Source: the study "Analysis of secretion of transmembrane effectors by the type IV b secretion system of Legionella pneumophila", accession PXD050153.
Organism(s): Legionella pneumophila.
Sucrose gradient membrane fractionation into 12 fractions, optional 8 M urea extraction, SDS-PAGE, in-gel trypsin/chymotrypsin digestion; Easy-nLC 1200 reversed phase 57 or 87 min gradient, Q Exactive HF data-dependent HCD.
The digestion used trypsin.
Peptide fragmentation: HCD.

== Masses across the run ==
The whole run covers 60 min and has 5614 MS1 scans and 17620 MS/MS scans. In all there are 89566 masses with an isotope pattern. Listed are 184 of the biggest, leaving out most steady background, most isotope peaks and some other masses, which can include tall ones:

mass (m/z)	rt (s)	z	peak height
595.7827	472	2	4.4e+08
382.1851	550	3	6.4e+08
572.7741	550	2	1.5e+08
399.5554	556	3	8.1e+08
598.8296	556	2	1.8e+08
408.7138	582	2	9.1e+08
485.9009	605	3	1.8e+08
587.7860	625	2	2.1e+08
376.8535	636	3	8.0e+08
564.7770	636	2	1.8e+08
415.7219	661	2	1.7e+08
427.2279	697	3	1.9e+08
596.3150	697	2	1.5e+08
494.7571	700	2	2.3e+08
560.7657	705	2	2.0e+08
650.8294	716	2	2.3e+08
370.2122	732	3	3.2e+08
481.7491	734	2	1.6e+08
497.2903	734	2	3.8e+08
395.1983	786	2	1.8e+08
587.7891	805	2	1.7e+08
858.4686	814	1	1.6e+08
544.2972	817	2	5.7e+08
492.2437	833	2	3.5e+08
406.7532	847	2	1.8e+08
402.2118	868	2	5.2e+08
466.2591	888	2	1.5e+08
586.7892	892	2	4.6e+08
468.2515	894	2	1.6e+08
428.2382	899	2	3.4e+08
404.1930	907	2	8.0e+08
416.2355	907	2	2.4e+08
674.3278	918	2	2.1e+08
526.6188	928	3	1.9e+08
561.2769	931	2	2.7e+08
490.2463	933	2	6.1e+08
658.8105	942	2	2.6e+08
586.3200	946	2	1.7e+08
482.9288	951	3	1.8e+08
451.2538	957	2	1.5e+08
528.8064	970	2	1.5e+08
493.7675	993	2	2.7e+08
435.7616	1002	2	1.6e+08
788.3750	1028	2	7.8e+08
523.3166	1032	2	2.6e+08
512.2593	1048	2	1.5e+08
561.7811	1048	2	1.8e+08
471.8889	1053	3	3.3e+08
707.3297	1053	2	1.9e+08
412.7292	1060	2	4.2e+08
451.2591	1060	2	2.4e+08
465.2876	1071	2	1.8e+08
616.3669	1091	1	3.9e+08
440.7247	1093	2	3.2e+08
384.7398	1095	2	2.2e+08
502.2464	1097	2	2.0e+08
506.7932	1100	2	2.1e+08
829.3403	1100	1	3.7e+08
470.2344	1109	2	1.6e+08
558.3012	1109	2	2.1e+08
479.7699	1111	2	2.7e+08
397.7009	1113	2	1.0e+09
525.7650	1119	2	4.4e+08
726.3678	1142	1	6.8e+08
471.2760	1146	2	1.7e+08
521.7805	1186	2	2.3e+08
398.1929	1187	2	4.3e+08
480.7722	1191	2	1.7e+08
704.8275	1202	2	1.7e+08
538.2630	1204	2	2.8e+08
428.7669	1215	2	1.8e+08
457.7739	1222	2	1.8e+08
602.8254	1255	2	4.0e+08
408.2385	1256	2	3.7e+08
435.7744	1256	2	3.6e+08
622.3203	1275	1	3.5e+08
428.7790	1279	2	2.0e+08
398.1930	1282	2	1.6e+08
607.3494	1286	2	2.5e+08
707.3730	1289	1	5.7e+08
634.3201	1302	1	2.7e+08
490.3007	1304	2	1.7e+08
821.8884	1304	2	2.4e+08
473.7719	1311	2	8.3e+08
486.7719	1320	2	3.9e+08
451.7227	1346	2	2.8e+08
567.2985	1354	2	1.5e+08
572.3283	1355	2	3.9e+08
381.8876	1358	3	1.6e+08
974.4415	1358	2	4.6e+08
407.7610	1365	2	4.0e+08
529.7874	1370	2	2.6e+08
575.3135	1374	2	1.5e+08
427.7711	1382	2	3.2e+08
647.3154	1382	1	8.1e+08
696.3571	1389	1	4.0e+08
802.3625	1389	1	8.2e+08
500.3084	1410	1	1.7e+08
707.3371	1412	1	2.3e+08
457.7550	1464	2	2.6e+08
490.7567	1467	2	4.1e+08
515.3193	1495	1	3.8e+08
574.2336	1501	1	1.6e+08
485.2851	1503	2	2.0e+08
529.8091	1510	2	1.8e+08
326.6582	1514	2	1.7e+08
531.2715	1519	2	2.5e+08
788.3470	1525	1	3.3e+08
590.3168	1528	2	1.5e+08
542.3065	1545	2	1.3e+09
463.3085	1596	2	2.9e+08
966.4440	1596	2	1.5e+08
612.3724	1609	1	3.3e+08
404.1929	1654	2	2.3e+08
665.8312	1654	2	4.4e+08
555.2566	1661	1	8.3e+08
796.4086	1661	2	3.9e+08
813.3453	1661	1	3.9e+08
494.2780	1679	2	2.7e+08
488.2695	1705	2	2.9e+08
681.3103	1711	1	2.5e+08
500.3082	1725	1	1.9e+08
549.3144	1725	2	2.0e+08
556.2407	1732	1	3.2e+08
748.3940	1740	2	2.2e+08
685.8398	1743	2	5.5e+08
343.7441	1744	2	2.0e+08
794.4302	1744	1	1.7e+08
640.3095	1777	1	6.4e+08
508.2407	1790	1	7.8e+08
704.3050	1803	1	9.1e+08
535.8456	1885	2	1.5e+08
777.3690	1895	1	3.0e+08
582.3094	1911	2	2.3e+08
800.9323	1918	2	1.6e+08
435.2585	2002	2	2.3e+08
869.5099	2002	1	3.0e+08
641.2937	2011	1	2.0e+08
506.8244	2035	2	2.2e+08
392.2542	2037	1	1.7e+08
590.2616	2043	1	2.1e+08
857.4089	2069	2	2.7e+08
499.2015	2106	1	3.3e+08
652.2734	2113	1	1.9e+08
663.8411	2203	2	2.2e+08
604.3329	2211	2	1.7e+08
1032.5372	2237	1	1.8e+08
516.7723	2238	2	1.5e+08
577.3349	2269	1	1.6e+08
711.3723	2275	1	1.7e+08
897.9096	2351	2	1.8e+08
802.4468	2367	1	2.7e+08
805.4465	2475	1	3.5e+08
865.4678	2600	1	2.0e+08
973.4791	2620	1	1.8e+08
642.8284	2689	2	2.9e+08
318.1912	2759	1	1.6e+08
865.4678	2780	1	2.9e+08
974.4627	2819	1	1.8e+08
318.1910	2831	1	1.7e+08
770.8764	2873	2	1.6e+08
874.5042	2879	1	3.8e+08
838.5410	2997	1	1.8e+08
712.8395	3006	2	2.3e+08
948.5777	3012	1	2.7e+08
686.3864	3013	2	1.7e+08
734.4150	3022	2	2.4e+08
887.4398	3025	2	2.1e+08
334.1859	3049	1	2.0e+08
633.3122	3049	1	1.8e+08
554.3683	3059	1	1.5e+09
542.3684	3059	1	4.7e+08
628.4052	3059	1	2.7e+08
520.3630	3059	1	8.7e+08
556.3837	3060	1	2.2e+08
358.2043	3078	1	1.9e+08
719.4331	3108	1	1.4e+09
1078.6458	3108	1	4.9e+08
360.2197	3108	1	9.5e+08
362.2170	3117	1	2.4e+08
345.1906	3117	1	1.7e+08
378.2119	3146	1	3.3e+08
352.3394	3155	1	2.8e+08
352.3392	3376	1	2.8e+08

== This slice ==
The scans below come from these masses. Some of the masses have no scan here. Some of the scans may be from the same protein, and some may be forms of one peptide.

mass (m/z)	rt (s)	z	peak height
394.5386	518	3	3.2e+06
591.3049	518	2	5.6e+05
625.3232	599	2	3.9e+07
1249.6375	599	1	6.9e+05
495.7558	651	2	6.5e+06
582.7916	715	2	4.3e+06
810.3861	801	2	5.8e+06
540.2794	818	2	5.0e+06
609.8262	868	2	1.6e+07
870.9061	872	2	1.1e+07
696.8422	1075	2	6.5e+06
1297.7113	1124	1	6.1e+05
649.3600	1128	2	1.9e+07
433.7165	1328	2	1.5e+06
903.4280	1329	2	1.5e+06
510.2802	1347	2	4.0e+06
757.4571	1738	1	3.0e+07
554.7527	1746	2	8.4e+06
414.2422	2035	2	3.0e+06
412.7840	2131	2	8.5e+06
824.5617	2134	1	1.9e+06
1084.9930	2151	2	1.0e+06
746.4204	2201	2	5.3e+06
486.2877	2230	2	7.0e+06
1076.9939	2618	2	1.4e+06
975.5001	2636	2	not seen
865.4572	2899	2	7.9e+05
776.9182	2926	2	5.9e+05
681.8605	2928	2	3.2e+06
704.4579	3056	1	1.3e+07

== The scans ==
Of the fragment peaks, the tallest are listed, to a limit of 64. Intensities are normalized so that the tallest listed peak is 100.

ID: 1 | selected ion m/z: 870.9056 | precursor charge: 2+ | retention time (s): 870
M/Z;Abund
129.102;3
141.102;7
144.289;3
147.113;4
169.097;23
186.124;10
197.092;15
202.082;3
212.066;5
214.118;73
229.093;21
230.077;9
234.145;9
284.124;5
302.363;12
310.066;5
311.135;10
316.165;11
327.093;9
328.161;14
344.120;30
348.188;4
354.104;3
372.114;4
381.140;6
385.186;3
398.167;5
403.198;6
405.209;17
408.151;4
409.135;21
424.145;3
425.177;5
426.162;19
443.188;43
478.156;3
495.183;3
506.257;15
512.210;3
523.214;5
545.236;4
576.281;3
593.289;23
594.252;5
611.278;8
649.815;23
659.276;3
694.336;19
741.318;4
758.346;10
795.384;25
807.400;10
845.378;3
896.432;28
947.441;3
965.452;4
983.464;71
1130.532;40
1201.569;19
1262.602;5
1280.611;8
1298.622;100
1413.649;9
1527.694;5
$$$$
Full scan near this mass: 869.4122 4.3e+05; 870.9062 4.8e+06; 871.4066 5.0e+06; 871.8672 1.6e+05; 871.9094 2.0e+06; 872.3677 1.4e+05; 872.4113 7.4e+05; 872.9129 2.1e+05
Best hit: VNNDPAFSTTTSTGNSK
Probability correct: 98%
Alternatives: nothing close
Fragment annotation: 129.102 is y1-H2O | 141.102 is int. PA-CO | 147.113 is y1 | 169.097 is int. PA | 186.124 is a2 | 197.092 is b2-NH3 | 202.082 is int. NS | 214.118 is b2 | 229.093 is int. NN | 230.077 is int. ND | 234.145 is y2 | 284.124 is int. DPA | 311.135 is b3-NH3 | 316.165 is int. PAF | 328.161 is b3 | 344.120 is int. NND | 348.188 is y3 | 398.167 is int. NDPA | 403.198 is int. PAFS | 405.209 is y4 | 425.177 is b4-H2O | 426.162 is b4-NH3 | 443.188 is b4 | 506.257 is y5 | 523.214 is b5-NH3 | 593.289 is y6 | 594.252 is b6-NH3 | 611.278 is b6 | 649.815 is y13²⁺ | 694.336 is y7 | 741.318 is b7-NH3 | 758.346 is b7 | 795.384 is y8 | 845.378 is b8 | 896.432 is y9 | 965.452 is y10-H2O | 983.464 is y10 | 1130.532 is y11 | 1201.569 is y12 | 1280.611 is y13-H2O | 1298.622 is y13 | 1413.649 is y14 | 1527.694 is y15

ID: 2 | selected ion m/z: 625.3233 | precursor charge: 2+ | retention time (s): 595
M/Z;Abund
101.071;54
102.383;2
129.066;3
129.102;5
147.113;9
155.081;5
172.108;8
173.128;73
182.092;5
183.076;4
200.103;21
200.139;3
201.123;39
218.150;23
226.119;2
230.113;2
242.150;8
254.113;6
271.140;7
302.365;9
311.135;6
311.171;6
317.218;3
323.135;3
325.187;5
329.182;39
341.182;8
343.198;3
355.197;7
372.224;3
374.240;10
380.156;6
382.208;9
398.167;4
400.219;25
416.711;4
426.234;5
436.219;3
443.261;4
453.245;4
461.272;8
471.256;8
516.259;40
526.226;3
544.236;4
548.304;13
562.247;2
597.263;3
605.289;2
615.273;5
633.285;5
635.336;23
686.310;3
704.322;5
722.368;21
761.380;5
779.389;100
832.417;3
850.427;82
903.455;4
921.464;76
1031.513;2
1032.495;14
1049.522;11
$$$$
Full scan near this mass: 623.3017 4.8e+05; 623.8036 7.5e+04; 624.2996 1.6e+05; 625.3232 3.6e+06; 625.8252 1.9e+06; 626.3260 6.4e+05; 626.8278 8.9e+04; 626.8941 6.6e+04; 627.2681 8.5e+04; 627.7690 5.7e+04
Best hit: SLQAAGSSSSGVAK
Probability correct: 99%
Alternatives: nothing close
Fragment annotation: 101.071 is Imm-Q | 129.066 is int. AG | 129.102 is y1-H2O | 147.113 is y1 | 172.108 is int. QA-CO | 173.128 is a2 | 200.103 is int. QA | 200.139 is y2-H2O | 201.123 is b2 | 218.150 is y2 | 242.150 is int. LQ | 271.140 is int. QAA | 311.171 is b3-H2O | 317.218 is y3 | 329.182 is b3 | 372.224 is a4 | 374.240 is y4 | 382.208 is b4-H2O | 400.219 is b4 | 416.711 is y10-H2O²⁺ | 443.261 is y5-H2O | 453.245 is b5-H2O | 461.272 is y5 | 471.256 is b5 | 516.259 is y12-H2O²⁺ | 548.304 is y6 | 635.336 is y7 | 722.368 is y8 | 761.380 is y9-H2O | 779.389 is y9 | 832.417 is y10-H2O | 850.427 is y10 | 903.455 is y11-H2O | 921.464 is y11 | 1031.513 is y12-H2O | 1032.495 is b12 | 1049.522 is y12

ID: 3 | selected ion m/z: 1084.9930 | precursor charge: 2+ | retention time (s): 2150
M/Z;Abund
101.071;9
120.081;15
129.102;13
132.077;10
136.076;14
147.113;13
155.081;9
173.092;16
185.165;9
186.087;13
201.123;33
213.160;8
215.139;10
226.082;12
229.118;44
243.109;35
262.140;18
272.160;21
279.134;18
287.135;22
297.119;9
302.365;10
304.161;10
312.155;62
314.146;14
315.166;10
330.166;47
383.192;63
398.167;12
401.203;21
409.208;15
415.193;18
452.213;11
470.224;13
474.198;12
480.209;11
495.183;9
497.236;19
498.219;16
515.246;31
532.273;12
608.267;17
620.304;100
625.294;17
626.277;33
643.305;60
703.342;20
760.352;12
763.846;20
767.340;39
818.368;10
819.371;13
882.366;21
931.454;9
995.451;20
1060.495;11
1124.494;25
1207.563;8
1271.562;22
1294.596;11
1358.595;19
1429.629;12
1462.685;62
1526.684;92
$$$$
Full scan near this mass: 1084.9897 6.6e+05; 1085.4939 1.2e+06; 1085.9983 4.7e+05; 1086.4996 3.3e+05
Best hit: DLTANQPASFELDM[Oxidation]PNFDK
Probability correct: 99%
Alternatives: nothing close
Fragment annotation: 101.071 is Imm-Q | 120.081 is Imm-F | 129.102 is y1-H2O | 147.113 is y1 | 155.081 is int. TA-H2O | 173.092 is int. TA | 186.087 is int. AN | 201.123 is a2 | 215.139 is int. LT | 229.118 is b2 | 243.109 is int. NQ | 262.140 is y2 | 287.135 is int. TAN | 312.155 is b3-H2O | 314.146 is int. ANQ | 330.166 is b3 | 383.192 is b4-H2O | 401.203 is b4 | 409.208 is y3 | 415.193 is int. TANQ | 474.198 is int. PNFD | 497.236 is b5-H2O | 498.219 is b5-NH3 | 515.246 is b5 | 620.304 is y5 | 625.294 is b6-H2O | 626.277 is b6-NH3 | 643.305 is b6 | 703.342 is y6-CH4SO | 763.846 is y13²⁺ | 767.340 is y6 | 818.368 is y7-CH4SO | 882.366 is y7 | 931.454 is y8-CH4SO | 995.451 is y8 | 1060.495 is y9-CH4SO | 1124.494 is y9 | 1207.563 is y10-CH4SO | 1271.562 is y10 | 1294.596 is y11-CH4SO | 1358.595 is y11 | 1429.629 is y12 | 1462.685 is y13-CH4SO | 1526.684 is y13

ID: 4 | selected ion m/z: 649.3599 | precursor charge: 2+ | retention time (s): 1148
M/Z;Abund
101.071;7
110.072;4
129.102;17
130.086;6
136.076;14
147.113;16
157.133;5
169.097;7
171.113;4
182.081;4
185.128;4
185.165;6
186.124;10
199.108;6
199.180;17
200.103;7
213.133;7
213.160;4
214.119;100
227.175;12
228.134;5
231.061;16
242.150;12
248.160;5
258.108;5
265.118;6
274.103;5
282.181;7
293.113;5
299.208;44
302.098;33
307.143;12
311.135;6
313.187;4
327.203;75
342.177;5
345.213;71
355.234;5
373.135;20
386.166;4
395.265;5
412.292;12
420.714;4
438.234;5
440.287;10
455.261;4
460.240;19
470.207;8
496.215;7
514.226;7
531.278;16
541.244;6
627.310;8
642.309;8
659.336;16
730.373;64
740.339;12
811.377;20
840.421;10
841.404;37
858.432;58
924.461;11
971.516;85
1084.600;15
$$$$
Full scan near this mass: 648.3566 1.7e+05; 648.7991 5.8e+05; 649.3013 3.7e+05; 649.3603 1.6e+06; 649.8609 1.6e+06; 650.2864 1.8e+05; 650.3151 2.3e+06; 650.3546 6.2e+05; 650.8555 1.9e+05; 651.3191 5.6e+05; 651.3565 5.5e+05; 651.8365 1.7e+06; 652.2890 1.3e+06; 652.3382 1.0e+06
Best hit: GGVIIQAQADPTK
Probability correct: 99%
Alternatives: nothing close
Fragment annotation: 101.071 is Imm-Q | 129.102 is y1-H2O | 130.086 is y1-NH3 | 147.113 is y1 | 171.113 is int. PT-CO | 185.165 is int. VI-CO | 186.124 is a3 | 199.108 is int. PT | 199.180 is int. II-CO | 200.103 is int. QA | 213.160 is int. VI | 214.119 is b3 | 227.175 is int. II | 242.150 is int. IQ | 248.160 is y2 | 299.208 is a4 | 313.187 is int. IQA | 327.203 is b4 | 345.213 is y3 | 355.234 is int. IIQ | 386.166 is int. AQAD | 412.292 is a5 | 420.714 is y8-H2O²⁺ | 440.287 is b5 | 460.240 is y4 | 531.278 is y5 | 642.309 is y6-NH3 | 659.336 is y6 | 730.373 is y7 | 840.421 is y8-H2O | 841.404 is y8-NH3 | 858.432 is y8 | 971.516 is y9 | 1084.600 is y10

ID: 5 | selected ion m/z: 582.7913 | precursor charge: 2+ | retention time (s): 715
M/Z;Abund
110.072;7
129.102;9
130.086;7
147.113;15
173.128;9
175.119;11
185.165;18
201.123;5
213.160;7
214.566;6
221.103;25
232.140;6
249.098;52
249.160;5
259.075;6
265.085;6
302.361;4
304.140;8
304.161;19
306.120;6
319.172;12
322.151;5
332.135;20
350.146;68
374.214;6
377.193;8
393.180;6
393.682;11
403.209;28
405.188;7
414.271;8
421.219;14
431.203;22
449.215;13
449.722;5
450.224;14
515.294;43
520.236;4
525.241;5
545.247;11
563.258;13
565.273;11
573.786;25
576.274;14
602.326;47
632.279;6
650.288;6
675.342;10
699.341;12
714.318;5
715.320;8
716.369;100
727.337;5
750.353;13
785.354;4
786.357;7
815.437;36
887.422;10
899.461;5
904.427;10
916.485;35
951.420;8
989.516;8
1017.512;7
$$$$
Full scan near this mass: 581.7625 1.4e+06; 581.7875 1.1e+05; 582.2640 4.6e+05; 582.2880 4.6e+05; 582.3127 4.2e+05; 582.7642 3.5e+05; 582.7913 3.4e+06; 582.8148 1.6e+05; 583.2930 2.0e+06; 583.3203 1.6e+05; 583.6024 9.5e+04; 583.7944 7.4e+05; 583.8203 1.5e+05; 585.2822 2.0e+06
Best hit: [Gln->pyro-Glu]-QHTVNSPVSGR
Probability correct: 99%
Alternatives: nothing close
Fragment annotation: 110.072 is Imm-H | 173.128 is int. TV-CO | 175.119 is y1 | 201.123 is int. TV | 221.103 is a2 | 232.140 is y2 | 249.098 is b2 | 319.172 is y3 | 322.151 is a3 | 332.135 is b3-H2O | 350.146 is b3 | 421.219 is a4 | 431.203 is b4-H2O | 449.215 is b4 | 515.294 is y5 | 545.247 is b5-H2O | 563.258 is b5 | 573.786 is parent-H2O²⁺ | 602.326 is y6 | 632.279 is b6-H2O | 650.288 is b6 | 699.341 is y7-NH3 | 716.369 is y7 | 815.437 is y8 | 899.461 is y9-NH3 | 916.485 is y9

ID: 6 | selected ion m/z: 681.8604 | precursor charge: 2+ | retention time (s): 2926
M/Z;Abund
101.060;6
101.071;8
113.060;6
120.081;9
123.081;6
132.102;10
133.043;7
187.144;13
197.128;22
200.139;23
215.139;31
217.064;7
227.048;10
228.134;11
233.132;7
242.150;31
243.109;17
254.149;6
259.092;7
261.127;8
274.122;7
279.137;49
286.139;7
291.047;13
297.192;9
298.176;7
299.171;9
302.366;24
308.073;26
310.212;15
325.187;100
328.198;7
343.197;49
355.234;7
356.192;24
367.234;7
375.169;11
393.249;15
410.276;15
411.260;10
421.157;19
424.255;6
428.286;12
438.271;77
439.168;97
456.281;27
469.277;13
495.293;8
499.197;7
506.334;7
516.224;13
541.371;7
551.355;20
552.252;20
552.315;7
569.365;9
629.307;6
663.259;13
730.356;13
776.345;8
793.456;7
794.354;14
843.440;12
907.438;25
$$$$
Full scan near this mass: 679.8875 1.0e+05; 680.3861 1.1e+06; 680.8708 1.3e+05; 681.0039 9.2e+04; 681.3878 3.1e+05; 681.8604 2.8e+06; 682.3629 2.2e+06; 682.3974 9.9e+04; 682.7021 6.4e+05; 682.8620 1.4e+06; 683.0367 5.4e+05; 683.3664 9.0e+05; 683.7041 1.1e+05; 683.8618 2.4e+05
Best hit: GALTILGGQIC[Carbamidomethyl]M[Oxidation]L
Probability correct: 99%
Alternatives: nothing close
Fragment annotation: 101.071 is a2 | 132.102 is y1 | 133.043 is Imm-C(cam) | 215.139 is y2-CH4SO | 228.134 is int. LGG | 242.150 is b3 | 243.109 is int. GGQ | 261.127 is y2-H2O | 274.122 is int. IC[Carbamidomethyl] | 279.137 is y2 | 299.171 is int. GQI | 308.073 is int. C[Carbamidomethyl]M[Oxidation] | 325.187 is b4-H2O | 343.197 is b4 | 356.192 is int. LGGQ | 375.169 is y3-CH4SO | 421.157 is y3-H2O | 428.286 is a5 | 438.271 is b5-H2O | 439.168 is y3 | 456.281 is b5 | 541.371 is a6 | 551.355 is b6-H2O | 552.252 is y4 | 569.365 is b6 | 730.356 is y7-CH4SO | 793.456 is b9-H2O | 794.354 is y7 | 843.440 is y8-CH4SO | 907.438 is y8

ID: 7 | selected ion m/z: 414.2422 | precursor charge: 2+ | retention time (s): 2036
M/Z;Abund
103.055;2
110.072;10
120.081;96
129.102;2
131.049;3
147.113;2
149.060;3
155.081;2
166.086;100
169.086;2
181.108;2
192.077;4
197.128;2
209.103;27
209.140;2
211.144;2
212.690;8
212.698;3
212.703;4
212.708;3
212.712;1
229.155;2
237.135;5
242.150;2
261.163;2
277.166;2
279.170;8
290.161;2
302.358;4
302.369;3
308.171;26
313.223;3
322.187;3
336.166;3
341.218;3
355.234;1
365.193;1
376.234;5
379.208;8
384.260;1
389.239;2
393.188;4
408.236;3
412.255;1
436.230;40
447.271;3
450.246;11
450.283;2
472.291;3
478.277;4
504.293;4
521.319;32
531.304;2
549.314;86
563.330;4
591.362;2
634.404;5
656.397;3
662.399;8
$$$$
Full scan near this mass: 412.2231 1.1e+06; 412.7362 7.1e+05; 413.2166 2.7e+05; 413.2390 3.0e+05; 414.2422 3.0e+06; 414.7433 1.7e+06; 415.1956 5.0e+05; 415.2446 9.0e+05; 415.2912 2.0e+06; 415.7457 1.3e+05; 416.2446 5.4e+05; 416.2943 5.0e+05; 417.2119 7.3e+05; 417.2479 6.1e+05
Best hit: AHVAGIIF
Probability correct: 99%
Alternatives: nothing close
Fragment annotation: 110.072 is Imm-H | 120.081 is Imm-F | 166.086 is y1 | 181.108 is a2 | 209.103 is b2 | 209.140 is int. HV-CO | 237.135 is int. HV | 242.150 is int. AGI | 279.170 is y2 | 290.161 is b3-H2O | 308.171 is b3 | 341.218 is int. VAGI | 355.234 is int. AGII | 365.193 is int. HVAG | 379.208 is b4 | 408.236 is a5 | 436.230 is b5 | 521.319 is a6 | 531.304 is b6-H2O | 549.314 is b6 | 634.404 is a7 | 662.399 is b7

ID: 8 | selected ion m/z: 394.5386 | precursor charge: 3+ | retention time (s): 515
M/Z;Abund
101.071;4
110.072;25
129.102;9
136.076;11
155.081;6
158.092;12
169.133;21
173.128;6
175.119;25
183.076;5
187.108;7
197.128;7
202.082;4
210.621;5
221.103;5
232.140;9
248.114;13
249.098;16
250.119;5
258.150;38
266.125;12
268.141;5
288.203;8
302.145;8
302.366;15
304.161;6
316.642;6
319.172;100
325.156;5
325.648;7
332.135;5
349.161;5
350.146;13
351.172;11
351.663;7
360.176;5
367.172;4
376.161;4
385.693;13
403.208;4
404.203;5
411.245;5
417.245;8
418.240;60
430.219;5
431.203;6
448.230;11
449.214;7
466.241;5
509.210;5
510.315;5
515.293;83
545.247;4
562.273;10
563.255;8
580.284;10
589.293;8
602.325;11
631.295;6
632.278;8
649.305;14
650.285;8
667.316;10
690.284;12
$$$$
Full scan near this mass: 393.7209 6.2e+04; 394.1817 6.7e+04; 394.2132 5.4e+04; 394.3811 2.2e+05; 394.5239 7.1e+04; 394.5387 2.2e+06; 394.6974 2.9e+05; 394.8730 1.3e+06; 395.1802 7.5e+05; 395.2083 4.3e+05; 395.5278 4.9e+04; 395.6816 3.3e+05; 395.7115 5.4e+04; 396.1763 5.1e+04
Compared with scan 5, this peptide measures about 17.03 Da heavier. Recurring here: scan 5's y1, y2, y3, y5 and y6. Moved by the same mass: that scan's b2 to 266.125, b3 to 367.172, b4 to 466.241, b5 to 580.284, b6 to 667.316.
Best hit: QHTVNSPVSGR
Probability correct: 99%
Alternatives: nothing close
Fragment annotation: 101.071 is a1 | 110.072 is Imm-H | 158.092 is y1-NH3 | 169.133 is int. PV-CO | 175.119 is y1 | 187.108 is int. VS | 197.128 is int. PV | 202.082 is int. NS | 232.140 is y2 | 248.114 is b2-H2O | 249.098 is b2-NH3 | 258.150 is y5²⁺ | 266.125 is b2 | 302.145 is y3-NH3 | 319.172 is y3 | 325.156 is b6-H2O²⁺ | 325.648 is b6-NH3²⁺ | 349.161 is b3-H2O | 350.146 is b3-NH3 | 367.172 is b3 | 418.240 is y4 | 448.230 is b4-H2O | 449.214 is b4-NH3 | 466.241 is b4 | 515.293 is y5 | 562.273 is b5-H2O | 563.255 is b5-NH3 | 580.284 is b5 | 602.325 is y6 | 649.305 is b6-H2O | 650.285 is b6-NH3 | 667.316 is b6

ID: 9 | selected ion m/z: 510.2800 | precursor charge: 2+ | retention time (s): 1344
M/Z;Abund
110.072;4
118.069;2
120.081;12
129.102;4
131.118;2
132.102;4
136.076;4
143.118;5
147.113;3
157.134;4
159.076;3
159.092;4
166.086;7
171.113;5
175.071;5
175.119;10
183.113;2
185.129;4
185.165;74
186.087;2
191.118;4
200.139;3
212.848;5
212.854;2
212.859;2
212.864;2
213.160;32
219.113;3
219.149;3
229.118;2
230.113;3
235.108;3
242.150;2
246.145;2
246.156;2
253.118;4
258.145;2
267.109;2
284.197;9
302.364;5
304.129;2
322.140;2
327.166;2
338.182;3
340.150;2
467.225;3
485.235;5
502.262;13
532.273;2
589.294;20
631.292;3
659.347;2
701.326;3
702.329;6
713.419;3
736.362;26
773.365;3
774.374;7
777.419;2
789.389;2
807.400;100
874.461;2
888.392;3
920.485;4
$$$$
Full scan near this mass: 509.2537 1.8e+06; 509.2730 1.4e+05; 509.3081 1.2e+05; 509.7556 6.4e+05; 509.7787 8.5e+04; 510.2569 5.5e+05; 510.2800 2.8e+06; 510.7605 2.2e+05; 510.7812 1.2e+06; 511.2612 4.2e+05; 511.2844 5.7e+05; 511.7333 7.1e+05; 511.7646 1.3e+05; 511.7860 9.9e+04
Best hit: VIAFSPTER
Probability correct: 99%
Alternatives: nothing close
Fragment annotation: 120.081 is Imm-F | 157.134 is int. IA-CO | 175.119 is y1 | 185.129 is int. IA | 185.165 is a2 | 191.118 is int. AF-CO | 213.160 is b2 | 219.113 is int. AF | 235.108 is int. FS | 284.197 is b3 | 485.235 is y4-NH3 | 502.262 is y4 | 589.294 is y5 | 736.362 is y6 | 789.389 is y7-H2O | 807.400 is y7 | 920.485 is y8

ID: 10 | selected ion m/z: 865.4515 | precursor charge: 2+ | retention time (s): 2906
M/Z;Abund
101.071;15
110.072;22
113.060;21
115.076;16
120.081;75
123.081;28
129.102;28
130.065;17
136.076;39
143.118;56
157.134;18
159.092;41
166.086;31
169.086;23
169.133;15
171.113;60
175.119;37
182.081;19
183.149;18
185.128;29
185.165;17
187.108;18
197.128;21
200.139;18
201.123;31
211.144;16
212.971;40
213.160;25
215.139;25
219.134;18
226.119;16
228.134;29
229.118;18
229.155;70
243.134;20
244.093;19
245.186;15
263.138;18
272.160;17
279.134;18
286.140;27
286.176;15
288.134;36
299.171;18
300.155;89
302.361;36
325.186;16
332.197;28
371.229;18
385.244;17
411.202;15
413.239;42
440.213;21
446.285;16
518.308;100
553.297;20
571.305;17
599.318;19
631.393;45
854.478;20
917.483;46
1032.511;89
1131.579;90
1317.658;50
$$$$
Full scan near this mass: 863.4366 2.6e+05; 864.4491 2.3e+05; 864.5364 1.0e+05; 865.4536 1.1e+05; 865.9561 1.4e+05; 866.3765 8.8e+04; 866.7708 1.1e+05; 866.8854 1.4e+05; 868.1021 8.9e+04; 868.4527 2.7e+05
Best hit: AVELWVDGNDIPFVR
Probability correct: 99%
Alternatives: nothing close
Fragment annotation: 120.081 is Imm-F | 143.118 is a2 | 159.092 is Imm-W | 171.113 is b2 | 175.119 is y1 | 183.149 is int. IP-CO | 201.123 is int. VE-CO | 211.144 is int. IP | 215.139 is int. EL-CO | 229.118 is int. VE | 243.134 is int. EL | 272.160 is a3 | 300.155 is b3 | 385.244 is a4 | 413.239 is b4 | 440.213 is int. NDIP | 518.308 is y4 | 599.318 is b5 | 631.393 is y5 | 917.483 is y8 | 1032.511 is y9 | 1131.579 is y10 | 1317.658 is y11

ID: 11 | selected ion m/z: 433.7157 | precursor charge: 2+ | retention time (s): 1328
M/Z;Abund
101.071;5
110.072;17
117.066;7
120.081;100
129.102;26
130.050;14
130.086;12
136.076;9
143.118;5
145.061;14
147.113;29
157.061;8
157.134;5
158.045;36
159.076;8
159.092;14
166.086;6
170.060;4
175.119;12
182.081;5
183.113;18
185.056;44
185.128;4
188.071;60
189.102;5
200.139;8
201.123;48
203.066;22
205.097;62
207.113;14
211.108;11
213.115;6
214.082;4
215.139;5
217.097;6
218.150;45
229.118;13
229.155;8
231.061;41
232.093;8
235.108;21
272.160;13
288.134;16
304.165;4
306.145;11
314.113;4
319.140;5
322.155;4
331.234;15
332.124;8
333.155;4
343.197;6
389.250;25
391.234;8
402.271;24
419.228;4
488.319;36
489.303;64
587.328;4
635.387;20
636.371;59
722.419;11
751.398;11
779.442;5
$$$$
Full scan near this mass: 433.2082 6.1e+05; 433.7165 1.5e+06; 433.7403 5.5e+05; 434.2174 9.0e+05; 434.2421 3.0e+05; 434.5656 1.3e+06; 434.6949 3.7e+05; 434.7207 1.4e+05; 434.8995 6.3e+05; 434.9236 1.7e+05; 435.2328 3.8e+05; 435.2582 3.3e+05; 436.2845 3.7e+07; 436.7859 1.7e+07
Best hit: N[Deamidated]DFSAIAK
Probability correct: 99%
Alternatives: nothing close
Fragment annotation: 120.081 is Imm-F | 129.102 is y1-H2O | 130.086 is y1-NH3 | 147.113 is y1 | 157.134 is int. AI-CO | 159.076 is int. SA | 185.128 is int. AI | 200.139 is y2-H2O | 201.123 is y2-NH3 | 203.066 is a2 | 207.113 is int. FS-CO | 217.097 is int. FS-H2O | 218.150 is y2 | 231.061 is b2 | 235.108 is int. FS | 272.160 is int. SAI | 288.134 is int. FSA-H2O | 306.145 is int. FSA | 331.234 is y3 | 343.197 is int. SAIA | 402.271 is y4 | 419.228 is int. FSAI | 489.303 is y5 | 636.371 is y6 | 751.398 is y7

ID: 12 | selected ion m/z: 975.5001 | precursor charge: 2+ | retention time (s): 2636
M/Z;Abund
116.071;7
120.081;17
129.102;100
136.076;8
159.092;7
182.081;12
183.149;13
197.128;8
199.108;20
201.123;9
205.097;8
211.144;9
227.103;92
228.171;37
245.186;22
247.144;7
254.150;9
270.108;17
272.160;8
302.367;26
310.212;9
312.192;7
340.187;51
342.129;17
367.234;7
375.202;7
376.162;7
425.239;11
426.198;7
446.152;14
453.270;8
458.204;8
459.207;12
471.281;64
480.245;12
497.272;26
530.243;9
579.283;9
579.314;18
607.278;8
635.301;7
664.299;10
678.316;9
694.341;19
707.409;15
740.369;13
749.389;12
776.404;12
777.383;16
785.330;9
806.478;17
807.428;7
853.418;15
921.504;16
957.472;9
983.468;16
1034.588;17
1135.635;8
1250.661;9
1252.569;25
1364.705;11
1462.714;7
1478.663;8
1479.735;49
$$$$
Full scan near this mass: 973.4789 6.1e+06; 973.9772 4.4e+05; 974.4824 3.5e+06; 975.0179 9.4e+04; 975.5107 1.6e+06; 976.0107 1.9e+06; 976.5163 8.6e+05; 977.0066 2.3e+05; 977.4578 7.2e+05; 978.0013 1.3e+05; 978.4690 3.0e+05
Best hit: VKPGDPIVDITDNDPELL
Probability correct: 90%
Alternatives: nothing close
Fragment annotation: 211.144 is b2-NH3 | 228.171 is b2 | 245.186 is y2 | 270.108 is int. PGD | 310.212 is int. PIV | 340.187 is int. PEL | 342.129 is int. DPE | 425.239 is int. DPIV | 446.152 is int. TDND | 453.270 is y4-H2O | 471.281 is y4 | 480.245 is b5-NH3 | 497.272 is b5 | 579.314 is int. PGDPIV | 707.409 is b7 | 740.369 is b14²⁺ | 806.478 is b8 | 853.418 is b16²⁺ | 921.504 is b9 | 1034.588 is b10 | 1135.635 is b11 | 1250.661 is b12 | 1364.705 is b13 | 1462.714 is b14-NH3 | 1479.735 is b14

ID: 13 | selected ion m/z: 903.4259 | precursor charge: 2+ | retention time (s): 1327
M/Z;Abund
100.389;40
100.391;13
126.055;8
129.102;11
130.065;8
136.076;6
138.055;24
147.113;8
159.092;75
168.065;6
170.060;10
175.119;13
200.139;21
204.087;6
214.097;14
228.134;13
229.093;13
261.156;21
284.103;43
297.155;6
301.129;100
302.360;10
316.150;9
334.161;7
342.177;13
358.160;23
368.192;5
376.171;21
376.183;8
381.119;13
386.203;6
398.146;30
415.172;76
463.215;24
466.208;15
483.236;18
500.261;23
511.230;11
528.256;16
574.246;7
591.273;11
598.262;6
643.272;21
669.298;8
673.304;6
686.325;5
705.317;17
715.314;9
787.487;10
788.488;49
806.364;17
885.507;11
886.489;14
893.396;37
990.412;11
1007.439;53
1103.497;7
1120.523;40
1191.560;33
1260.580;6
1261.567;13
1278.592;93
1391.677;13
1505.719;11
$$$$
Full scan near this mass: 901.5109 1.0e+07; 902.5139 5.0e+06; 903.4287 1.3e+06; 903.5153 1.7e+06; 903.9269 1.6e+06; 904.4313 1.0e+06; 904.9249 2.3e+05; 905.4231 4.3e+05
Best hit: WNNISALNSTNQSDNK
Probability correct: 99%
Alternatives: nothing close
Fragment annotation: 129.102 is y1-H2O | 147.113 is y1 | 159.092 is Imm-W | 200.139 is int. NI-CO | 228.134 is int. NI | 229.093 is int. NN | 261.156 is y2 | 284.103 is b2-NH3 | 301.129 is b2 | 342.177 is int. NNI | 376.183 is y3 | 386.203 is int. NISA | 398.146 is b3-NH3 | 415.172 is b3 | 463.215 is y4 | 500.261 is a4 | 511.230 is b4-NH3 | 528.256 is b4 | 574.246 is y5-NH3 | 591.273 is y5 | 598.262 is b5-NH3 | 669.298 is b6-NH3 | 686.325 is b6 | 705.317 is y6 | 806.364 is y7 | 893.396 is y8 | 990.412 is y9-NH3 | 1007.439 is y9 | 1103.497 is y10-NH3 | 1120.523 is y10 | 1191.560 is y11 | 1260.580 is y12-H2O | 1261.567 is y12-NH3 | 1278.592 is y12 | 1391.677 is y13 | 1505.719 is y14

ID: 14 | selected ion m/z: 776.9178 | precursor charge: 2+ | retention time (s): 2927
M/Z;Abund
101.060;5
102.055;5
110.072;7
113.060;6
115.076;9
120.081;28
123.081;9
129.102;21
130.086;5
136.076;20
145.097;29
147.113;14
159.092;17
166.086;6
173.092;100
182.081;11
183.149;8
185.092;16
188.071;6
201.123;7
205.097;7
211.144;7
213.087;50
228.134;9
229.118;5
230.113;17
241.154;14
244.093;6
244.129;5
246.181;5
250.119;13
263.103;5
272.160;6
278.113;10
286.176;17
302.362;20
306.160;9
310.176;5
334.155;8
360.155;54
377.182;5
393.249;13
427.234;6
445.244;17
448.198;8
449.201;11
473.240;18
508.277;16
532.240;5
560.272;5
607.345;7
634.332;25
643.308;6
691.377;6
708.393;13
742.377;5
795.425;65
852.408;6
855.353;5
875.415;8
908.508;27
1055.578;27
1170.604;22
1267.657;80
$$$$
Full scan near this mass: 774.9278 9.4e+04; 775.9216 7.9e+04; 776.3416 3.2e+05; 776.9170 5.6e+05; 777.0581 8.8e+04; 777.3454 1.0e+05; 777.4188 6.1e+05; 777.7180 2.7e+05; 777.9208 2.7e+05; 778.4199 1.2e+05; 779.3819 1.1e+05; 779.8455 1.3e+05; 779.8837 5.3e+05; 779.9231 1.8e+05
Best hit: TAIPDFISTVN[Deamidated]FVK
Probability correct: 99%
Alternatives: nothing close
Fragment annotation: 120.081 is Imm-F | 129.102 is y1-H2O | 130.086 is y1-NH3 | 145.097 is a2 | 147.113 is y1 | 173.092 is b2 | 183.149 is int. IP-CO | 185.092 is int. PD-CO | 201.123 is int. IS | 211.144 is int. IP | 213.087 is int. PD | 246.181 is y2 | 263.103 is int. DF | 286.176 is b3 | 360.155 is int. PDF | 393.249 is y3 | 473.240 is int. IPDF | 508.277 is y4 | 560.272 is int. PDFIS | 607.345 is y5 | 634.332 is y11²⁺ | 708.393 is y6 | 795.425 is y7 | 908.508 is y8 | 1055.578 is y9 | 1170.604 is y10 | 1267.657 is y11

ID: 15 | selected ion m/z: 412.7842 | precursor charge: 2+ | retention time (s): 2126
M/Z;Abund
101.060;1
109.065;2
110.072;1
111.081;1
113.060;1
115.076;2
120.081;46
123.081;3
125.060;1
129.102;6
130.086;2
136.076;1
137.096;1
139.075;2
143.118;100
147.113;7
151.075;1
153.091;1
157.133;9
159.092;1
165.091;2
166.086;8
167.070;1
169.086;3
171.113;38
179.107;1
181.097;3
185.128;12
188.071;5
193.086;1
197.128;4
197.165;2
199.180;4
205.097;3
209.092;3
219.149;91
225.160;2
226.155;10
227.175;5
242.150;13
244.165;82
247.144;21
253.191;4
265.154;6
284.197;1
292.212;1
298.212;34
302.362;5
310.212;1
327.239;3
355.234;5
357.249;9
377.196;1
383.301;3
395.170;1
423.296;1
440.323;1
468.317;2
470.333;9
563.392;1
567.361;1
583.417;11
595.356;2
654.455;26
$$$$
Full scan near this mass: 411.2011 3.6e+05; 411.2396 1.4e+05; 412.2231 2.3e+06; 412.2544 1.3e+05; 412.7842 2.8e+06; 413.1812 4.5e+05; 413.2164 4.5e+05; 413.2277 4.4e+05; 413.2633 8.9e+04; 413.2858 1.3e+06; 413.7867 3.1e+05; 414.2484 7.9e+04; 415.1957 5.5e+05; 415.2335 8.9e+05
Best hit: GLALLIPK
Probability correct: 99%
Alternatives: nothing close
Fragment annotation: 129.102 is y1-H2O | 130.086 is y1-NH3 | 143.118 is a2 | 147.113 is y1 | 157.133 is int. LA-CO | 171.113 is b2 | 185.128 is int. LA | 199.180 is int. LL-CO | 226.155 is y2-H2O | 227.175 is int. LL | 242.150 is b3 | 244.165 is y2 | 292.212 is y5²⁺ | 298.212 is int. LAL | 327.239 is a4 | 355.234 is b4 | 357.249 is y3 | 440.323 is a5 | 468.317 is b5 | 470.333 is y4 | 563.392 is b6-H2O | 583.417 is y5 | 654.455 is y6

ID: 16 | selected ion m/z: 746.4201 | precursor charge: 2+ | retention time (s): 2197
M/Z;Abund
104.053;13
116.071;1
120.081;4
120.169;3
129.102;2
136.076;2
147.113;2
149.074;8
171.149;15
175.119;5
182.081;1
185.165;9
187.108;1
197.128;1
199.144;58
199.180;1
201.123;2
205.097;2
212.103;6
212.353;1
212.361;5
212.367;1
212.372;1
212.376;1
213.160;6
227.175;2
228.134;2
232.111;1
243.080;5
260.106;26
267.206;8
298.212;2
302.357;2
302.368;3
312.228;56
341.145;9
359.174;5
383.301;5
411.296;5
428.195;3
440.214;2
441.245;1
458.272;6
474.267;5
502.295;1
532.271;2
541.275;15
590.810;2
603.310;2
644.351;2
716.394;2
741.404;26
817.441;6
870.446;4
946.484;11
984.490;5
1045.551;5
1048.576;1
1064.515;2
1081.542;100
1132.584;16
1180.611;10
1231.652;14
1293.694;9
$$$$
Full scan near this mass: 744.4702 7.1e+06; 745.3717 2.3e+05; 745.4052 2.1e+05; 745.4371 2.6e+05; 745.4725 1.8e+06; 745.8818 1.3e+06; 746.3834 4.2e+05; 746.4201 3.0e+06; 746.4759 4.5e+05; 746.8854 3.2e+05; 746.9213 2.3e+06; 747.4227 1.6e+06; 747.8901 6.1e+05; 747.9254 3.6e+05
Best hit: VVIVPNEPWPSVR
Probability correct: 99%
Alternatives: nothing close
Fragment annotation: 171.149 is a2 | 175.119 is y1 | 185.165 is int. VI-CO | 187.108 is int. SV | 197.128 is int. VP | 199.144 is b2 | 212.103 is int. PN | 213.160 is int. VI | 312.228 is b3 | 341.145 is int. PNE | 383.301 is a4 | 411.296 is b4 | 440.214 is int. VPNE | 441.245 is y4-NH3 | 458.272 is y4 | 532.271 is y9-H2O²⁺ | 541.275 is y9²⁺ | 590.810 is y10²⁺ | 644.351 is y5 | 741.404 is y6 | 870.446 is y7 | 984.490 is y8 | 1064.515 is y9-NH3 | 1081.542 is y9 | 1180.611 is y10 | 1293.694 is y11

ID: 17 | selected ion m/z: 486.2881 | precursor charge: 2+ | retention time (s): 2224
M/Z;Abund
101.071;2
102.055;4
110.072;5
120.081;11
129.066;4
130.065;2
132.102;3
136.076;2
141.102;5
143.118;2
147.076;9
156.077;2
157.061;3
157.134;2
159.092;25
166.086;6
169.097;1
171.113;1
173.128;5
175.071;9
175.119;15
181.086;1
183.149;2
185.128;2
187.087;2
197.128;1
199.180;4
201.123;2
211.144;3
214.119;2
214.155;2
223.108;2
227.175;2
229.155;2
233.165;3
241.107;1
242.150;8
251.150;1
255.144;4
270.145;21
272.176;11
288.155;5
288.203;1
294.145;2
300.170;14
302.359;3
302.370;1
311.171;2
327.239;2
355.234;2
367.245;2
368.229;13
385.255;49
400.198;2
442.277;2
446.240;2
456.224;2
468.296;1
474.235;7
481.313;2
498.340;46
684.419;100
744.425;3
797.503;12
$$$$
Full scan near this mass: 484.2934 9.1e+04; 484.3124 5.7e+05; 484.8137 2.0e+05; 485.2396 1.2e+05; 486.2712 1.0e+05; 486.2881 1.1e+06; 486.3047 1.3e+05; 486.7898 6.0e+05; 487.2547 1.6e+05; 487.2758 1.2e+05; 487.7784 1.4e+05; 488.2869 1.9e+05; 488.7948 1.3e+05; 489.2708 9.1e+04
Best hit: SSIWIPLR
Probability correct: 99%
Alternatives: nothing close
Fragment annotation: 147.076 is a2 | 157.061 is b2-H2O | 159.092 is Imm-W | 173.128 is int. SI-CO | 175.071 is b2 | 175.119 is y1 | 183.149 is int. IP-CO | 201.123 is int. SI | 211.144 is int. IP | 270.145 is b3-H2O | 272.176 is int. IW-CO | 288.155 is b3 | 288.203 is y2 | 300.170 is int. IW | 367.245 is y3-H2O | 368.229 is y3-NH3 | 385.255 is y3 | 446.240 is a4 | 456.224 is b4-H2O | 474.235 is b4 | 481.313 is y4-NH3 | 498.340 is y4 | 684.419 is y5 | 797.503 is y6

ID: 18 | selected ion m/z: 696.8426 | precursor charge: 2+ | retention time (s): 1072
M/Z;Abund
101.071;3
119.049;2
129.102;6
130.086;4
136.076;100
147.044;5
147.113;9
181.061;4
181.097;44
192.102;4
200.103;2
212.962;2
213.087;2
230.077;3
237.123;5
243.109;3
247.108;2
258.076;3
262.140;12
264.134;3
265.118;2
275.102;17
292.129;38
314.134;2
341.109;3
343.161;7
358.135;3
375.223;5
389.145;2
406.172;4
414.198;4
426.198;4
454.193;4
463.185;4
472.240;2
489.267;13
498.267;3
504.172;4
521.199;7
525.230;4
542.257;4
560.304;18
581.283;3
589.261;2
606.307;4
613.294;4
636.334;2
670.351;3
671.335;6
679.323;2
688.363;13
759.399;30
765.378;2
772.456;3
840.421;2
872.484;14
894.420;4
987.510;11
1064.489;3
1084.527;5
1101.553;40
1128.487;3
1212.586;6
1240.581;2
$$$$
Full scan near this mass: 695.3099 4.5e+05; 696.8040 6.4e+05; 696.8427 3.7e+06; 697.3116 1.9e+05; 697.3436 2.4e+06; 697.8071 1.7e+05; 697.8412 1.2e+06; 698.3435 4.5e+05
Best hit: YQNDLAQANIDK
Probability correct: 99%
Alternatives: nothing close
Fragment annotation: 101.071 is Imm-Q | 129.102 is y1-H2O | 130.086 is y1-NH3 | 136.076 is Imm-Y | 147.113 is y1 | 200.103 is int. AQ | 230.077 is int. ND | 243.109 is int. QN | 262.140 is y2 | 264.134 is a2 | 275.102 is b2-NH3 | 292.129 is b2 | 343.161 is int. NDL | 358.135 is int. QND | 375.223 is y3 | 389.145 is b3-NH3 | 406.172 is b3 | 414.198 is int. NDLA | 472.240 is y4-NH3 | 489.267 is y4 | 504.172 is b4-NH3 | 521.199 is b4 | 560.304 is y5 | 606.307 is y11-H2O²⁺ | 670.351 is y6-H2O | 671.335 is y6-NH3 | 688.363 is y6 | 759.399 is y7 | 872.484 is y8 | 987.510 is y9 | 1084.527 is y10-NH3 | 1101.553 is y10 | 1212.586 is y11-NH3

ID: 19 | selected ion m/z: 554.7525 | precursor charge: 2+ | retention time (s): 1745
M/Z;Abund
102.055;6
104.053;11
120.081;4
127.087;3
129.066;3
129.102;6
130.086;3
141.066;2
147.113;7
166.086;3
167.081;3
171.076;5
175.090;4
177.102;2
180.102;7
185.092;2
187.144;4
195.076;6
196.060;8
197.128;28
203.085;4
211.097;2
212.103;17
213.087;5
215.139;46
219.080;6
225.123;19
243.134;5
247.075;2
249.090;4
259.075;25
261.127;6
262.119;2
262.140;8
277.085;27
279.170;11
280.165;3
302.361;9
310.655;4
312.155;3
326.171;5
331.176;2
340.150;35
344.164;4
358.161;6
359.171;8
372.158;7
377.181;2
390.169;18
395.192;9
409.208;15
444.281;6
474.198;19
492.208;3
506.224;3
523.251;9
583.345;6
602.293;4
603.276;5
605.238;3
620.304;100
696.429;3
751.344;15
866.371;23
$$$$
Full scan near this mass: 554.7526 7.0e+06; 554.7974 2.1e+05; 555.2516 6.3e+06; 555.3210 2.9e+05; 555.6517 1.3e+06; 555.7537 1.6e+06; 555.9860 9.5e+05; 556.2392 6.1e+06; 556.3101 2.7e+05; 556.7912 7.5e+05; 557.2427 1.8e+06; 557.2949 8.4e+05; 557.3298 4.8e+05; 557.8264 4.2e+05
Against scan 3, this peptide measures about 1060.48 Da lighter. Shared peaks include that scan's y1, y2, y3 and y5.
Best hit: ELDMPNFDK
Probability correct: 99%
Alternatives: nothing close
Fragment annotation: 102.055 is a1 | 104.053 is Imm-M | 120.081 is Imm-F | 129.102 is y1-H2O | 130.086 is y1-NH3 | 147.113 is y1 | 212.103 is int. PN | 215.139 is a2 | 219.080 is int. DM-CO | 225.123 is b2-H2O | 243.134 is b2 | 247.075 is int. DM | 262.119 is int. NF | 262.140 is y2 | 310.655 is y5²⁺ | 340.150 is b3-H2O | 358.161 is b3 | 359.171 is int. PNF | 409.208 is y3 | 474.198 is int. PNFD | 506.224 is y4-NH3 | 523.251 is y4 | 602.293 is y5-H2O | 603.276 is y5-NH3 | 620.304 is y5 | 751.344 is y6 | 866.371 is y7

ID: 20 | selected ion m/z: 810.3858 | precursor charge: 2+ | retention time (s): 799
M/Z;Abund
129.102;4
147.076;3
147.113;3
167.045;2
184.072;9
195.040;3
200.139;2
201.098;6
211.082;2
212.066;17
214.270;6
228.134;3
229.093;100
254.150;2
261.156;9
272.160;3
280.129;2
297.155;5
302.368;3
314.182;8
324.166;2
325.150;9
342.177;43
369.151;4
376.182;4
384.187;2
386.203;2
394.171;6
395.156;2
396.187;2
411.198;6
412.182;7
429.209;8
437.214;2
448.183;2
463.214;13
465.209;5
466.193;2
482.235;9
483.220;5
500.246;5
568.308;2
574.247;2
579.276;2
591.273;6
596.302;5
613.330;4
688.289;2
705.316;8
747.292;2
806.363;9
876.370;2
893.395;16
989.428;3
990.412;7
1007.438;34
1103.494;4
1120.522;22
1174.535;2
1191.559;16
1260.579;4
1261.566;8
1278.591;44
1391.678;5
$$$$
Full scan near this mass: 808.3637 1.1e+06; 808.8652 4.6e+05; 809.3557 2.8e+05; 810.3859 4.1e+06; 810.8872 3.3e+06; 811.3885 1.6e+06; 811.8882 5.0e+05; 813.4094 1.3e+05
Relative to scan 13, this peptide measures about 186.08 Da lighter. Shared peaks include that scan's y6, y7, y8, y9, y10, y11, y12 and y13. Moved by the same mass: that scan's b3 to 229.093 (b2 here), b4 to 342.177 (b3 here), b6 to 500.246 (b5 here).
Best hit: NNISALNSTNQSDNK
Probability correct: 99%
Alternatives: nothing close
Fragment annotation: 129.102 is y1-H2O | 147.113 is y1 | 200.139 is int. NI-CO | 201.098 is a2 | 211.082 is b2-H2O | 212.066 is b2-NH3 | 228.134 is int. NI | 229.093 is b2 | 254.150 is int. ISA-H2O | 261.156 is y2 | 272.160 is int. ISA | 314.182 is a3 | 324.166 is b3-H2O | 325.150 is b3-NH3 | 342.177 is b3 | 376.182 is y3 | 386.203 is int. NISA | 411.198 is b4-H2O | 412.182 is b4-NH3 | 429.209 is b4 | 463.214 is y4 | 482.235 is b5-H2O | 483.220 is b5-NH3 | 500.246 is b5 | 574.247 is y5-NH3 | 591.273 is y5 | 596.302 is b6-NH3 | 613.330 is b6 | 688.289 is y6-NH3 | 705.316 is y6 | 806.363 is y7 | 876.370 is y8-NH3 | 893.395 is y8 | 989.428 is y9-H2O | 990.412 is y9-NH3 | 1007.438 is y9 | 1103.494 is y10-NH3 | 1120.522 is y10 | 1174.535 is y11-NH3 | 1191.559 is y11 | 1260.579 is y12-H2O | 1261.566 is y12-NH3 | 1278.591 is y12 | 1391.678 is y13

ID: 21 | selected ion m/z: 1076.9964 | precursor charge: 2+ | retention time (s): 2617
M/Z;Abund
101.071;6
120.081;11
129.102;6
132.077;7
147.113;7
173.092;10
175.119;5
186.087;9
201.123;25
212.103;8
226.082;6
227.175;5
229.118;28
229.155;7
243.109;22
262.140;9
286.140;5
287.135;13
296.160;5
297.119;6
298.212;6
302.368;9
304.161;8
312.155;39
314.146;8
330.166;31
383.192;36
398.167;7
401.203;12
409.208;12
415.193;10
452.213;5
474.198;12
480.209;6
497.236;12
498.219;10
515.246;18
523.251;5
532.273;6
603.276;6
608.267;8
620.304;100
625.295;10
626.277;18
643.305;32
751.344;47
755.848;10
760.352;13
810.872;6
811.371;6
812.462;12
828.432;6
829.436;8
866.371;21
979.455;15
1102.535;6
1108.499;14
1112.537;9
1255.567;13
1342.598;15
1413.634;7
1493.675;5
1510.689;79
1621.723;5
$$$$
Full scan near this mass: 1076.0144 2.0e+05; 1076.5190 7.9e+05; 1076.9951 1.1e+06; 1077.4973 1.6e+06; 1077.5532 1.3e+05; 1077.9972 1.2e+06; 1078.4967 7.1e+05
Relative to scan 3, the neutral mass is about 15.99 Da lighter. Recurring here: that scan's b3, b4, b5, b6, y1, y2, y3 and y5. Shifted by that mass: scan 3's y6 to 751.344, y7 to 866.371, y8 to 979.455, y9 to 1108.499, y10 to 1255.567.
Best hit: DLTANQPASFELDMPNFDK
Probability correct: 99%
Alternatives: nothing close
Fragment annotation: 101.071 is Imm-Q | 120.081 is Imm-F | 129.102 is y1-H2O | 147.113 is y1 | 173.092 is int. TA | 186.087 is int. AN | 201.123 is a2 | 212.103 is int. PN | 229.118 is b2 | 243.109 is int. NQ | 262.140 is y2 | 287.135 is int. TAN | 312.155 is b3-H2O | 314.146 is int. ANQ | 330.166 is b3 | 383.192 is b4-H2O | 401.203 is b4 | 409.208 is y3 | 415.193 is int. TANQ | 474.198 is int. PNFD | 497.236 is b5-H2O | 498.219 is b5-NH3 | 515.246 is b5 | 523.251 is y4 | 603.276 is y5-NH3 | 620.304 is y5 | 625.295 is b6-H2O | 626.277 is b6-NH3 | 643.305 is b6 | 751.344 is y6 | 755.848 is y13²⁺ | 810.872 is y14-H2O²⁺ | 811.371 is y14-NH3²⁺ | 866.371 is y7 | 979.455 is y8 | 1108.499 is y9 | 1255.567 is y10 | 1342.598 is y11 | 1413.634 is y12 | 1493.675 is y13-NH3 | 1510.689 is y13 | 1621.723 is y14-NH3

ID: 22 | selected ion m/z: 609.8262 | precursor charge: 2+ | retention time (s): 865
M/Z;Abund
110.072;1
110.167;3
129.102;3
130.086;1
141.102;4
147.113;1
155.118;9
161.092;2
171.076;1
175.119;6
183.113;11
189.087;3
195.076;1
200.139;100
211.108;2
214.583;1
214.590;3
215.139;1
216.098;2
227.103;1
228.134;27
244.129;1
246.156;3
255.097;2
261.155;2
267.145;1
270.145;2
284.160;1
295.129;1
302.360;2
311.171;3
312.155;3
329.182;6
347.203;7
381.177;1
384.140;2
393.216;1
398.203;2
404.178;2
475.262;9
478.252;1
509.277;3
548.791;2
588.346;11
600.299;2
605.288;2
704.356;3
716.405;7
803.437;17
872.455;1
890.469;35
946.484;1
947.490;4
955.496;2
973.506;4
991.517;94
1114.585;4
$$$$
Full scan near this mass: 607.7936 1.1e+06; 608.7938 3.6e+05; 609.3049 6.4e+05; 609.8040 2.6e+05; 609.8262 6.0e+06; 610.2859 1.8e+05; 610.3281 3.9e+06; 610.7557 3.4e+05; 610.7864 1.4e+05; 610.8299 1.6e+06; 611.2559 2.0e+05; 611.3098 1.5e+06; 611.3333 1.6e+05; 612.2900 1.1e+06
Best hit: NITSSQLQTAR
Probability correct: 99%
Alternatives: nothing close
Fragment annotation: 161.092 is int. TS-CO | 171.076 is int. TS-H2O | 175.119 is y1 | 189.087 is int. TS | 200.139 is a2 | 211.108 is b2-NH3 | 215.139 is int. IT | 216.098 is int. SQ | 228.134 is b2 | 246.156 is y2 | 311.171 is b3-H2O | 312.155 is b3-NH3 | 329.182 is b3 | 347.203 is y3 | 393.216 is y7-H2O²⁺ | 398.203 is b4-H2O | 404.178 is int. TSSQ | 475.262 is y4 | 588.346 is y5 | 716.405 is y6 | 803.437 is y7 | 890.469 is y8 | 991.517 is y9

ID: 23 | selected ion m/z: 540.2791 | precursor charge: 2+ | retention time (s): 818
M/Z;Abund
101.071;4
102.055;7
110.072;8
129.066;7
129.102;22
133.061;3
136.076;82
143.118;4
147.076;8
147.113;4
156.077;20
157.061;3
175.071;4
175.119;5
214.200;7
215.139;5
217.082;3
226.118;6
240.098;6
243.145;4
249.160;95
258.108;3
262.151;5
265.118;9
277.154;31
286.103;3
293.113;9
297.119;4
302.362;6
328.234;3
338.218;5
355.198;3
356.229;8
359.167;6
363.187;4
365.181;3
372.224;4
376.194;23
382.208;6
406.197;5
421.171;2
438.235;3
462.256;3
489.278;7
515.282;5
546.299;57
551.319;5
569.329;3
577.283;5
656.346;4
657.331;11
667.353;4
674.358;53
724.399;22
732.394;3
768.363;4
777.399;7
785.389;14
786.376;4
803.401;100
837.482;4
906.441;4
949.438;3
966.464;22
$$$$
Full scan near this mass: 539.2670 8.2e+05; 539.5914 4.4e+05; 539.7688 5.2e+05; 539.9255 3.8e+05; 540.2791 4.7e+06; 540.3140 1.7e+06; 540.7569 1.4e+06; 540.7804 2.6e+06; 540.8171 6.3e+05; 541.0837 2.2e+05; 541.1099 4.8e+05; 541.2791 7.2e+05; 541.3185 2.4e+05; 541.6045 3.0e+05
Best hit: LYEQGINSR
Probability correct: 99%
Alternatives: nothing close
Fragment annotation: 101.071 is Imm-Q | 102.055 is Imm-E | 136.076 is Imm-Y | 175.119 is y1 | 240.098 is int. EQ-H2O | 249.160 is a2 | 258.108 is int. EQ | 262.151 is y2 | 265.118 is int. YE-CO | 277.154 is b2 | 293.113 is int. YE | 359.167 is y3-NH3 | 376.194 is y3 | 406.197 is b3 | 421.171 is int. YEQ | 489.278 is y4 | 546.299 is y5 | 656.346 is y6-H2O | 657.331 is y6-NH3 | 674.358 is y6 | 785.389 is y7-H2O | 786.376 is y7-NH3 | 803.401 is y7 | 949.438 is y8-NH3 | 966.464 is y8

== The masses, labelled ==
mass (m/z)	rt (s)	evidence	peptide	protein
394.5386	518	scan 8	QHTVNSPVSGR	cvaA
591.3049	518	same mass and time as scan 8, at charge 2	QHTVNSPVSGR	cvaA
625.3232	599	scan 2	SLQAAGSSSSGVAK	dotA
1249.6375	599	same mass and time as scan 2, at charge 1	SLQAAGSSSSGVAK	dotA
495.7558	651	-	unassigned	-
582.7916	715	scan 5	[Gln->pyro-Glu]-QHTVNSPVSGR	cvaA
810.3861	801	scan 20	NNISALNSTNQSDNK	dotA
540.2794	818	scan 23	LYEQGINSR	cvaA
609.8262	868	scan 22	NITSSQLQTAR	dotA
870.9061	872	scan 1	VNNDPAFSTTTSTGNSK	dotA
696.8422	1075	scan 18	YQNDLAQANIDK	cvaA
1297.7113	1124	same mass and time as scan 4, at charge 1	GGVIIQAQADPTK	dotA
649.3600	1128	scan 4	GGVIIQAQADPTK	dotA
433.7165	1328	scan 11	N[Deamidated]DFSAIAK	dotA
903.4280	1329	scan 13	WNNISALNSTNQSDNK	dotA
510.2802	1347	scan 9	VIAFSPTER	cvaA
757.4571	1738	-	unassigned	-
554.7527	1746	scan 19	ELDMPNFDK	dotA
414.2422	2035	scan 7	AHVAGIIF	cvaA
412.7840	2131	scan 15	GLALLIPK	dotA
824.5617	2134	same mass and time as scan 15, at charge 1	GLALLIPK	dotA
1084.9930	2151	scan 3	DLTANQPASFELDM[Oxidation]PNFDK	dotA
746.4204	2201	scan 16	VVIVPNEPWPSVR	cvaA
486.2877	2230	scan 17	SSIWIPLR	dotA
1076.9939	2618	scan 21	DLTANQPASFELDMPNFDK	dotA
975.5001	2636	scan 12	VKPGDPIVDITDNDPELL	cvaA
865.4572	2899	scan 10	AVELWVDGNDIPFVR	cvaA
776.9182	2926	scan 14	TAIPDFISTVN[Deamidated]FVK	dotA
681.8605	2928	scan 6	GALTILGGQIC[Carbamidomethyl]M[Oxidation]L	dotA
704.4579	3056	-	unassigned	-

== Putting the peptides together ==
- Scans 1, 2, 3, 4, 6, 11, 13, 14, 15, 17, 19, 20, 21 and 22: 13 peptides of Type IVB secretion system protein DotA (dotA, A0AAN5SZI3). These scans cover residues 99-106, 110-117, 153-192, 228-241, 250-268, 284-299, 319-329 and 351-375 of its 1048 residues.
- Scans 5, 7, 8, 9, 10, 12, 16, 18 and 23: 8 peptides of HlyD family efflux transporter periplasmic adaptor subunit (cvaA, A0A378K471). These scans cover residues 48-67, 79-96, 130-138, 151-162, 179-186, 214-228 and 275-287 of its 328 residues.